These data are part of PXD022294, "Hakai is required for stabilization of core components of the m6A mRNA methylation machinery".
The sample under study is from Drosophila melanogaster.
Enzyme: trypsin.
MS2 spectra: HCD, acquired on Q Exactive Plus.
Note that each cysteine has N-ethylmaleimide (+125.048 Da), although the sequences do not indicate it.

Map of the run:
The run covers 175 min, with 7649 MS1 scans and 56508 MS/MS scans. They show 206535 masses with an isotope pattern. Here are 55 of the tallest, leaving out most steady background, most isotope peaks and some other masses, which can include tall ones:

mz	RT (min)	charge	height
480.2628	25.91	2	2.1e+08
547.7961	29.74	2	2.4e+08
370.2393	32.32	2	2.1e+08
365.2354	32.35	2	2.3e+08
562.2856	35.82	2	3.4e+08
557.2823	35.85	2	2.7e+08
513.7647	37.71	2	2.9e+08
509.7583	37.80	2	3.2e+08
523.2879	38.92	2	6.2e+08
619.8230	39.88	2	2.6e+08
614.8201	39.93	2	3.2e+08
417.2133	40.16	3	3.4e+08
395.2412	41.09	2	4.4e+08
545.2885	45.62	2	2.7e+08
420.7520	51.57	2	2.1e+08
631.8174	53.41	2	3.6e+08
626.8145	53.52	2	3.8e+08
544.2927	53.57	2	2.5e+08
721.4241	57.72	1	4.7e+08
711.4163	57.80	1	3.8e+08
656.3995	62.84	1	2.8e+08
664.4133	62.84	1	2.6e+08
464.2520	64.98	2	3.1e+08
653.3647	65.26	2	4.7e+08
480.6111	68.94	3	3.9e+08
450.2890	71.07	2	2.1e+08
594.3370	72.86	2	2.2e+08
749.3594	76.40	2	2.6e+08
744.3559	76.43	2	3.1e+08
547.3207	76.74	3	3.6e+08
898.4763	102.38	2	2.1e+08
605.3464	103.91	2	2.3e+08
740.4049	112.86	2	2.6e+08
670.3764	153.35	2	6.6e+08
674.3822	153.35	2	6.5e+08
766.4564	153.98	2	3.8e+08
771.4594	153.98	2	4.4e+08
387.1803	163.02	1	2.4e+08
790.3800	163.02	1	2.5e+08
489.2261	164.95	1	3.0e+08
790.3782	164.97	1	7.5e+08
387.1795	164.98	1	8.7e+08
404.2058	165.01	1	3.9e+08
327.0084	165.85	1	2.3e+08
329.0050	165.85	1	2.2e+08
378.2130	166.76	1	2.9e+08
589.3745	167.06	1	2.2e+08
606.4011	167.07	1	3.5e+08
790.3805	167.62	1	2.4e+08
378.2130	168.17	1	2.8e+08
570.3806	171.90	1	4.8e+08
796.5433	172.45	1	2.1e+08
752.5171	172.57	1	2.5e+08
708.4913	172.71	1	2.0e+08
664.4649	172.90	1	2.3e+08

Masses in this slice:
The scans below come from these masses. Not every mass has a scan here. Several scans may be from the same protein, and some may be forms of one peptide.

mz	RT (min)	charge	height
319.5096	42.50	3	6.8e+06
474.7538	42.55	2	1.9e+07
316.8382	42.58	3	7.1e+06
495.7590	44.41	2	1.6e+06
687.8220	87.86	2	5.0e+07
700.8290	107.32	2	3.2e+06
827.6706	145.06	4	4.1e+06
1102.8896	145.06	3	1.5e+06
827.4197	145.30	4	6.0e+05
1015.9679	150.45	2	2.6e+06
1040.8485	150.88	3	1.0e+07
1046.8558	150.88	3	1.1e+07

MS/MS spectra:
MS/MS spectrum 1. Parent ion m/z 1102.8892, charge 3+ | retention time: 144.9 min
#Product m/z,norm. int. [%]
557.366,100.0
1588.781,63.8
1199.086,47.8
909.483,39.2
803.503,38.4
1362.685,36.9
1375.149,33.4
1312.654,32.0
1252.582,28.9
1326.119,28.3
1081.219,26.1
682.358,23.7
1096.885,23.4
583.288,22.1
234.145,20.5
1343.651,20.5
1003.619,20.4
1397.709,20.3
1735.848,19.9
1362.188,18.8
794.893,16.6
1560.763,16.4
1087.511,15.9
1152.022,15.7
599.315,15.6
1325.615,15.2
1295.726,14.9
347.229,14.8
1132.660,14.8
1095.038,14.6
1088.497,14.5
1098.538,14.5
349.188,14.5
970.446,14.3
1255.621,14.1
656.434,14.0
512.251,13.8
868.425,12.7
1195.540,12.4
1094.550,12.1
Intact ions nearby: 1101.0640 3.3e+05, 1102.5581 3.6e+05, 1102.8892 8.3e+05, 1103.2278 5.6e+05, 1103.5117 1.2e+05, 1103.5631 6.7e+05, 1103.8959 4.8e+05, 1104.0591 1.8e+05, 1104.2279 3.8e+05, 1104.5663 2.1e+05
Fragment assignments: y2 at 234.145, y3 at 347.229, y5 at 557.366, y6 at 656.434, y7 at 803.503, y9 at 1003.619, y10 at 1132.660, y11 at 1295.726, y21++ at 1199.086, y22++ at 1255.621, y23++ at 1312.654, y24++ at 1362.188, y25++ at 1397.709, y27++ at 1560.763, b3 at 349.188, b4 at 512.251, b5 at 583.288, b6 at 682.358, b8 at 909.483, b17++ at 970.446, b20++ at 1152.022, b21++ at 1195.540, b23++ at 1325.615, b24++ at 1375.149, precursor-CH4SO+++ at 1081.219, precursor-NH3+++ at 1096.885, b23++ 13C at 1326.119, y24++ 13C at 1362.685
Best candidate: GKYYAVNIPLRDGM(ox)DDDAYESIFVPIISK isolated at M+1
P(correct): 0.99
Not ruled out: nothing close

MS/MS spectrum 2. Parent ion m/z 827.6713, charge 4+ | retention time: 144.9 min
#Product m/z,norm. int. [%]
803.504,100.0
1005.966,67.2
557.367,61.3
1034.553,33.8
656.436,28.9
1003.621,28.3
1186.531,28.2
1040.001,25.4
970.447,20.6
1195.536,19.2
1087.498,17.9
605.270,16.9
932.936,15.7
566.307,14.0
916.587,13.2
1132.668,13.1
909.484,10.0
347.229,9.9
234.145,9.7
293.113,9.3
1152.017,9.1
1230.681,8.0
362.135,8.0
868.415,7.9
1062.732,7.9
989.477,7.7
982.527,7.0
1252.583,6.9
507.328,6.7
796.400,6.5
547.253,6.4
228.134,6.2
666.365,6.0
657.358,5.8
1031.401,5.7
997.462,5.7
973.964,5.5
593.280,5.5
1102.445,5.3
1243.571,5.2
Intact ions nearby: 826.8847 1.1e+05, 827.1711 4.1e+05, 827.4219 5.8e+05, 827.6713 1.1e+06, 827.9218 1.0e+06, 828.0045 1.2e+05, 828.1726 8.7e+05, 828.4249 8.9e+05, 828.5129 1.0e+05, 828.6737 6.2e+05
Fragment assignments: y2 at 234.145, y3 at 347.229, y5 at 557.367, y6 at 656.436, y7 at 803.504, y8 at 916.587, y9 at 1003.621, y10 at 1132.668, b7 at 796.400, b8 at 909.484, b17++ at 970.447, b18++ at 1005.966, b19++ at 1087.498, b20++ at 1152.017, b21++ at 1195.536, b18-NH3++ at 997.462, b21-H2O++ at 1186.531, b22-NH3++ at 1243.571, internal-NI at 228.134, internal-YE at 293.113
Best candidate: GKYYAVNIPLRDGM(ox)DDDAYESIFVPIISK isolated at M+2
P(correct): 0.90
Not ruled out: nothing close

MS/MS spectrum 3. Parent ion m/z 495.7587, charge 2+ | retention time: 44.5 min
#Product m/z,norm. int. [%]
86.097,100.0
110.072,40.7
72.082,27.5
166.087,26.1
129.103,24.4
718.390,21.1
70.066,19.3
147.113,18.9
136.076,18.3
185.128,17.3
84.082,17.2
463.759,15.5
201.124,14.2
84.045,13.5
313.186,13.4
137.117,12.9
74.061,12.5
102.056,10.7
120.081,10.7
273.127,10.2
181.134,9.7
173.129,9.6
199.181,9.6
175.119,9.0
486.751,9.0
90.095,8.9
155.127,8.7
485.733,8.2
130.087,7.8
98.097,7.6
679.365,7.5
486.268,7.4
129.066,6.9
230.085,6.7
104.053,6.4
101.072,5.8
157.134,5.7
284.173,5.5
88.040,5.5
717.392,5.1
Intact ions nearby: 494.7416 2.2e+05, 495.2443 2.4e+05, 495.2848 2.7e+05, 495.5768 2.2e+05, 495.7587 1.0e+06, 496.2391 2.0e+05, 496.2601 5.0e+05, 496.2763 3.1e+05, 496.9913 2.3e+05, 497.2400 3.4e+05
Fragment assignments: y1 at 147.113, y2 at 284.173, y6 at 718.390, b2 at 273.127, y1-H2O at 129.103, y1-NH3 at 130.087, a1 at 98.097, precursor-CH4SO++ at 463.759, precursor-H2O++ at 486.751, Imm-V at 72.082, Imm-T at 74.061, Imm-K-NH3 at 84.082, Imm-M at 104.053, Imm-H at 110.072, Imm-F at 120.081
Best candidate: (+26)-VM(ox)TVSFHK
P(correct): 0.40
Not ruled out: nothing close

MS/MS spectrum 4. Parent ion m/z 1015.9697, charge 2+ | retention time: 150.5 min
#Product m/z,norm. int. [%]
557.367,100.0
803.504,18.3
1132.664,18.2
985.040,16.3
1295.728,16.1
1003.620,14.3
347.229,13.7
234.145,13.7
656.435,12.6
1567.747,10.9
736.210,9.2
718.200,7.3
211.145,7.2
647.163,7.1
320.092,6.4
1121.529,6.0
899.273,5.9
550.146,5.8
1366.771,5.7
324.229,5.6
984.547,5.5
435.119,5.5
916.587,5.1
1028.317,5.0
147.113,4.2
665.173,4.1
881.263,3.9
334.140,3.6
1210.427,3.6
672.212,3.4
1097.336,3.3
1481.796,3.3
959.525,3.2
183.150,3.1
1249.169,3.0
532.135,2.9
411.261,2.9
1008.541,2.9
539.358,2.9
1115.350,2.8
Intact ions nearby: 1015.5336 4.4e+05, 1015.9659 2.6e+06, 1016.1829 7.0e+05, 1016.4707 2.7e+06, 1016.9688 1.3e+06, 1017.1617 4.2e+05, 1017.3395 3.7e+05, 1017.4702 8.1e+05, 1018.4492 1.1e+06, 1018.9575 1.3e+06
Fragment assignments: y1 at 147.113, y2 at 234.145, y3 at 347.229, y5 at 557.367, y6 at 656.435, y7 at 803.504, y8 at 916.587, y9 at 1003.620, y10 at 1132.664, y11 at 1295.728, y12 at 1366.771, y13 at 1481.796, b3 at 320.092, b4 at 435.119, b5 at 550.146, b6 at 665.173, b7 at 736.210, b8 at 899.273, b9 at 1028.317, b10 at 1115.350, y5-H2O at 539.358, b5-H2O at 532.135, b6-H2O at 647.163, b7-CH4SO at 672.212, b7-H2O at 718.200, b8-H2O at 881.263, b10-H2O at 1097.336, b11-H2O at 1210.427, internal-PI-CO at 183.150, internal-PI at 211.145, internal-PII at 324.229, internal-PIIS at 411.261
Best candidate: DGM(ox)DDDAYESIFVPIISK
P(correct): 0.99
Not ruled out: nothing close

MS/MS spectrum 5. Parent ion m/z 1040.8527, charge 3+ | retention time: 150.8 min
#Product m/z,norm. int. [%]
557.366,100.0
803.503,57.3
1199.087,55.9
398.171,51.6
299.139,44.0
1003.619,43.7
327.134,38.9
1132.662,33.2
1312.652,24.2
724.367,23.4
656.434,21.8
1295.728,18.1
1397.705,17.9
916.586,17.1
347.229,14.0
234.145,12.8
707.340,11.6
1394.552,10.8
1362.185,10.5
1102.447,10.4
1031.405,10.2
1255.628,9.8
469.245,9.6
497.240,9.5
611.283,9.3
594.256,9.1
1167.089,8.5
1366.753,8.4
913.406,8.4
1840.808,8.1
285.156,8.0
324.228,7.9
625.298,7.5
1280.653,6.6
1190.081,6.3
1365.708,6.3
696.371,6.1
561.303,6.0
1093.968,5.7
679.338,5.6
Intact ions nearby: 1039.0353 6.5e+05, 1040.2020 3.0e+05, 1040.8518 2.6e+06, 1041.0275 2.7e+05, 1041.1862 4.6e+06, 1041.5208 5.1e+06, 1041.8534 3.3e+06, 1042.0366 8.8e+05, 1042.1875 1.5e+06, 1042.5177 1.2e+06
Against scan 4, this peptide measures about 1089.61 Da heavier. Recurring here: scan 4's y5, y6, y7, y8, y9, y10, y11 and y12.
Fragment assignments: y2 at 234.145, y3 at 347.229, y5 at 557.366, y6 at 656.434, y7 at 803.503, y8 at 916.586, y9 at 1003.619, y10 at 1132.662, y11 at 1295.728, y12 at 1366.753, y21++ at 1199.087, y22++ at 1255.628, y23++ at 1312.652, y24++ at 1362.185, y25++ at 1397.705, b2 at 327.134, b3 at 398.171, b4 at 497.240, b5 at 611.283, b6 at 724.367, b16++ at 913.406, y21-CH4SO++ at 1167.089, y21-H2O++ at 1190.081, y23-CH4SO++ at 1280.653, y25-CH4SO++ at 1365.708, b5-NH3 at 594.256, b6-NH3 at 707.340, b19-H2O++ at 1093.968, a2 at 299.139, a4 at 469.245, a6 at 696.371, internal-AVN at 285.156, internal-IPL at 324.228
Best candidate: YYAVNIPLRDGM(ox)DDDAYESIFVPIISK
P(correct): 0.99
Not ruled out: nothing close

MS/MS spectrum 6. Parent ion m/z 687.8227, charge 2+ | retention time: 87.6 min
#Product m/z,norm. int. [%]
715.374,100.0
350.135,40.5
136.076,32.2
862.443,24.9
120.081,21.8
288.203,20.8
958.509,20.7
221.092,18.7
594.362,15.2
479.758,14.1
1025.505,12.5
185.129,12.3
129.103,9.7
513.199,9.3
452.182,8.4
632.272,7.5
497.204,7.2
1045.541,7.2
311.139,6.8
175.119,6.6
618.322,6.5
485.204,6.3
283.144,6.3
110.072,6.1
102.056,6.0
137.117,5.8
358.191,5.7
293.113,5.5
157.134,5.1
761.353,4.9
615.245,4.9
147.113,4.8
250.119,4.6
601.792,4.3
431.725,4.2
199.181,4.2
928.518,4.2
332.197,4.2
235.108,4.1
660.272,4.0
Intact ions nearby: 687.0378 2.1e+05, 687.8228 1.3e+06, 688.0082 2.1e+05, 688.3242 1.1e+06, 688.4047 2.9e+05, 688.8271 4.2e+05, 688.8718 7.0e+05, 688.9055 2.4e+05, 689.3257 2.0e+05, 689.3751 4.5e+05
Fragment assignments: y1 at 175.119, y2 at 288.203, y6 at 618.322, y7 at 715.374, y7++ at 358.191, y8 at 862.443, y8++ at 431.725, y9 at 1025.505, b2 at 221.092, b3 at 350.135, b4 at 513.199, b5 at 660.272, a4 at 485.204, a5 at 632.272, internal-YF-CO at 283.144, internal-EY at 293.113, internal-YF at 311.139, internal-GEYF at 497.204, Imm-E at 102.056, Imm-F at 120.081, Imm-Y at 136.076
Best candidate: YGEYFPGTGDLR
P(correct): 0.99
Not ruled out: nothing close

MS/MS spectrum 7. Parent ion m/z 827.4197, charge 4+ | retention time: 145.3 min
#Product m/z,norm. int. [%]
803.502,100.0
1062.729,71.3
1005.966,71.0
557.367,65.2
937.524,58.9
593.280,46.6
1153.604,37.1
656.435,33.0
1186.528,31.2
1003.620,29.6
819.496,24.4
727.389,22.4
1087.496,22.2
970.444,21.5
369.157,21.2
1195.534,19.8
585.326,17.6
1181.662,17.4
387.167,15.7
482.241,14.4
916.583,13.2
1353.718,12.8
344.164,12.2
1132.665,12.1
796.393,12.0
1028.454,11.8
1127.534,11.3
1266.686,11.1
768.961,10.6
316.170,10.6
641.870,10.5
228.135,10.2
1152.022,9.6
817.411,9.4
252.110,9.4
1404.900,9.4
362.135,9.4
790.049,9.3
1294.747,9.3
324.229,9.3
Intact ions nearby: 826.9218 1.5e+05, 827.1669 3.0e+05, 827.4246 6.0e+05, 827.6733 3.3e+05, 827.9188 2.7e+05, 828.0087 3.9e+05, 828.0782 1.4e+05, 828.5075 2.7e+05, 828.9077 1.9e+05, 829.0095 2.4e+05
Fragment assignments: y5 at 557.367, y6 at 656.435, y7 at 803.502, y8 at 916.583, y9 at 1003.620, y10 at 1132.665, b7 at 796.393, b17++ at 970.444, b18++ at 1005.966, b19++ at 1087.496, b20++ at 1152.022, b21++ at 1195.534, b21-H2O++ at 1186.528, internal-NI at 228.135, internal-IPL at 324.229
Best candidate: GKYYAVNIPLRDGM(ox)DDDAYESIFVPIISK isolated at M+1
P(correct): 0.90
Not ruled out: nothing close

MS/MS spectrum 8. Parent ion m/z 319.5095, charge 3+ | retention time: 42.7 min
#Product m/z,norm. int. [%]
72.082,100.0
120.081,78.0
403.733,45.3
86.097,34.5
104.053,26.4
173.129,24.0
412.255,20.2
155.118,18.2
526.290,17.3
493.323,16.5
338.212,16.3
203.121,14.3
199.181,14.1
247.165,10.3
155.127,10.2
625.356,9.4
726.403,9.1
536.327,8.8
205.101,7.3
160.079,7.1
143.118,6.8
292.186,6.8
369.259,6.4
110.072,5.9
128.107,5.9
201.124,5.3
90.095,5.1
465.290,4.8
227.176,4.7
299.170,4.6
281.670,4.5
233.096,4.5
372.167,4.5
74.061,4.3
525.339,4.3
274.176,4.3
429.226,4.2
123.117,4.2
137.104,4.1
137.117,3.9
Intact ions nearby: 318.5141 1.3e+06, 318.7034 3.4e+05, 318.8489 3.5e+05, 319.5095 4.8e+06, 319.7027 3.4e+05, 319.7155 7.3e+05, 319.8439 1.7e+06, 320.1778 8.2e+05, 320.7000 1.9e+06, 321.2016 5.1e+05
Fragment assignments: y1 at 155.127, y2 at 292.186, y4 at 526.290, y5 at 625.356, y6 at 726.403, y7++ at 429.226, y1-H2O at 137.117, y2-H2O at 274.176, a2 at 203.121, internal-TV-CO at 173.129, internal-TV at 201.124, internal-MT-CO at 205.101, internal-MT at 233.096, internal-SFH at 372.167, Imm-V at 72.082, Imm-T at 74.061, Imm-M at 104.053, Imm-H at 110.072, Imm-F at 120.081
Best candidate: VMTVSFHK(+8)
P(correct): 0.95
Not ruled out: nothing close

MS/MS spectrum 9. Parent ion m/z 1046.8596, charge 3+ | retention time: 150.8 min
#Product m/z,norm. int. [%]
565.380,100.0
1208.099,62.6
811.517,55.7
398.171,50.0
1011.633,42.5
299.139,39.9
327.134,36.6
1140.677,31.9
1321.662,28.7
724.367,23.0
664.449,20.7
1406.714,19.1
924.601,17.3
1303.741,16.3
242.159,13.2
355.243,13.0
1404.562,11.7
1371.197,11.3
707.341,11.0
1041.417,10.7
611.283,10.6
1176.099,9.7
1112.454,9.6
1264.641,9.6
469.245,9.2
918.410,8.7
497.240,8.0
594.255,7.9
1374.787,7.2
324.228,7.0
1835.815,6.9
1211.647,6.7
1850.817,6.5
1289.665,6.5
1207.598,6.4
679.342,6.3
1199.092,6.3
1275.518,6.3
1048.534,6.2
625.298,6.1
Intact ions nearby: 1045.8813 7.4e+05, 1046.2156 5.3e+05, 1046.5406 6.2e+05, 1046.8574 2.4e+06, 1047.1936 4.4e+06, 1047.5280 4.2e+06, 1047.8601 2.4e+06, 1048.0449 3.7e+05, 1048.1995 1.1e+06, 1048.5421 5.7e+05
Compared with scan 5, the neutral mass is about 18.02 Da heavier. The peaks in common include that scan's b2, b3, b4, b5 and b6. Moved by the same mass, divided by the ion's charge: that scan's y21++ to 1208.099, y22++ to 1264.641, y23++ to 1321.662, y24++ to 1371.197, y25++ to 1406.714.
Fragment assignments: y2 at 242.159, y3 at 355.243, y5 at 565.380, y6 at 664.449, y7 at 811.517, y8 at 924.601, y9 at 1011.633, y10 at 1140.677, y11 at 1303.741, y12 at 1374.787, y21++ at 1208.099, y22++ at 1264.641, y23++ at 1321.662, y24++ at 1371.197, y25++ at 1406.714, b2 at 327.134, b3 at 398.171, b4 at 497.240, b5 at 611.283, b6 at 724.367, b16 at 1835.815, b16++ at 918.410, y21-CH4SO++ at 1176.099, y21-H2O++ at 1199.092, y23-CH4SO++ at 1289.665, b5-NH3 at 594.255, b6-NH3 at 707.341, a2 at 299.139, a4 at 469.245, internal-IPL at 324.228
Best candidate: YYAVNIPLR(+10)DGM(ox)DDDAYESIFVPIISK(+8)
P(correct): 0.99
Not ruled out: nothing close

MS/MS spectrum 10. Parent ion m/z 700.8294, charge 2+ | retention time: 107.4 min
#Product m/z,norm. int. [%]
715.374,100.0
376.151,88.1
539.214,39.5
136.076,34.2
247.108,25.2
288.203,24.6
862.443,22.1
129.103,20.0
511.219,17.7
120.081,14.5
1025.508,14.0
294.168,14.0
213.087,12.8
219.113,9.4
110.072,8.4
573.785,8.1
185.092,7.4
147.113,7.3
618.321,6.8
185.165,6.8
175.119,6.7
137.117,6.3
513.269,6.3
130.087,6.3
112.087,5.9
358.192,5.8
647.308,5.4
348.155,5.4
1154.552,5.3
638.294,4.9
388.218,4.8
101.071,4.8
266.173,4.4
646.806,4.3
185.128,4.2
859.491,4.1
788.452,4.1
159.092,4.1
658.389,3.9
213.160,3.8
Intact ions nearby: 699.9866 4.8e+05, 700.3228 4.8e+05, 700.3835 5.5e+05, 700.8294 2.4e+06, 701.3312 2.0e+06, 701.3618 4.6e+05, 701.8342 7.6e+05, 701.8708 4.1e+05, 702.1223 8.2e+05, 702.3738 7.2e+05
Compared with scan 6, the neutral mass is about 26.01 Da heavier. Shared peaks include that scan's y1, y2, y6, y7, y7++, y8 and y9. Shifted by that mass: that scan's b2 to 247.108, b3 to 376.151, b4 to 539.214.
Fragment assignments: y1 at 175.119, y2 at 288.203, y6 at 618.321, y7 at 715.374, y7++ at 358.192, y8 at 862.443, y9 at 1025.508, y10 at 1154.552, b2 at 247.108, b3 at 376.151, b4 at 539.214, a2 at 219.113, a3 at 348.155, a4 at 511.219, Imm-R-NH3 at 112.087, Imm-F at 120.081, Imm-Y at 136.076
Best candidate: (+26)-YGEYFPGTGDLR
P(correct): 0.90
Not ruled out: nothing close

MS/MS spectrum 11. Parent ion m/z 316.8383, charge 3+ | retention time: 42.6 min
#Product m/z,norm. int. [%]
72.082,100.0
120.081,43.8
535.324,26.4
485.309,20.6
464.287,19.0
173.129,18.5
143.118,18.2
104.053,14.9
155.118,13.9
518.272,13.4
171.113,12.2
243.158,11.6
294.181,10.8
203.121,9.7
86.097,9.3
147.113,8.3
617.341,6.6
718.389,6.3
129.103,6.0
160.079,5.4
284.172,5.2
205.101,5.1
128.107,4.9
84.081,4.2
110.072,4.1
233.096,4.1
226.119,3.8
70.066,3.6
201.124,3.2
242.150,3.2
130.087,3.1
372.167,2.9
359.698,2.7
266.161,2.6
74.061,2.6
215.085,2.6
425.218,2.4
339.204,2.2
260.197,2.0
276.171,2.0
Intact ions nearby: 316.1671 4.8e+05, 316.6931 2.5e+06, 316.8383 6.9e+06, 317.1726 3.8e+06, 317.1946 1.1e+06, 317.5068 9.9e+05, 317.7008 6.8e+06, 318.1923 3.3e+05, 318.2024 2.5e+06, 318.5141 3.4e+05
Relative to scan 8, the neutral mass is about 8.01 Da lighter. Shifted by that mass, divided by the ion's charge: that scan's y1 to 147.113, y2 to 284.172, y5 to 617.341, y6 to 718.389, y7++ to 425.218.
Fragment assignments: y1 at 147.113, y1++ at 74.061, y2 at 284.172, y5 at 617.341, y6 at 718.389, y6++ at 359.698, y7++ at 425.218, y1-H2O at 129.103, y1-NH3 at 130.087, y2-H2O at 266.161, a2 at 203.121, internal-TV-CO at 173.129, internal-TV at 201.124, internal-MT-CO at 205.101, internal-MT-H2O at 215.085, internal-MT at 233.096, internal-SFH at 372.167, Imm-V at 72.082, Imm-K-NH3 at 84.081, Imm-M at 104.053, Imm-H at 110.072, Imm-F at 120.081
Best candidate: VMTVSFHK
P(correct): 0.99
Not ruled out: nothing close

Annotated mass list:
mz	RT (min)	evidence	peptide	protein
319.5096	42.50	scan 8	VMTVSFHK(+8)	HDAC1
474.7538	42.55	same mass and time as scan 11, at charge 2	VMTVSFHK	HDAC1
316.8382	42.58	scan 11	VMTVSFHK	HDAC1
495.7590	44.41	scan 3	(+26)-VM(ox)TVSFHK (only a guess)	HDAC1, if the peptide is right
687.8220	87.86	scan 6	YGEYFPGTGDLR	HDAC1
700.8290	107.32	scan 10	(+26)-YGEYFPGTGDLR	HDAC1
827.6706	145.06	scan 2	GKYYAVNIPLRDGM(ox)DDDAYESIFVPIISK isolated at M+2	HDAC1
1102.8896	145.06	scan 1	GKYYAVNIPLRDGM(ox)DDDAYESIFVPIISK isolated at M+1	HDAC1
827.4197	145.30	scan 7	GKYYAVNIPLRDGM(ox)DDDAYESIFVPIISK isolated at M+1	HDAC1
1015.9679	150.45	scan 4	DGM(ox)DDDAYESIFVPIISK	HDAC1
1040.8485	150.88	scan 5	YYAVNIPLRDGM(ox)DDDAYESIFVPIISK	HDAC1
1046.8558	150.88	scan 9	YYAVNIPLR(+10)DGM(ox)DDDAYESIFVPIISK(+8)	HDAC1

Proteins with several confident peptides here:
- Scans 1, 2, 4, 5, 6, 7, 8, 9, 10 and 11: 5 peptides of Histone deacetylase HDAC1 (HDAC1, Q94517). These scans cover residues 191-210 and 217-245 of its 521 residues. Scan 3 may belong here too.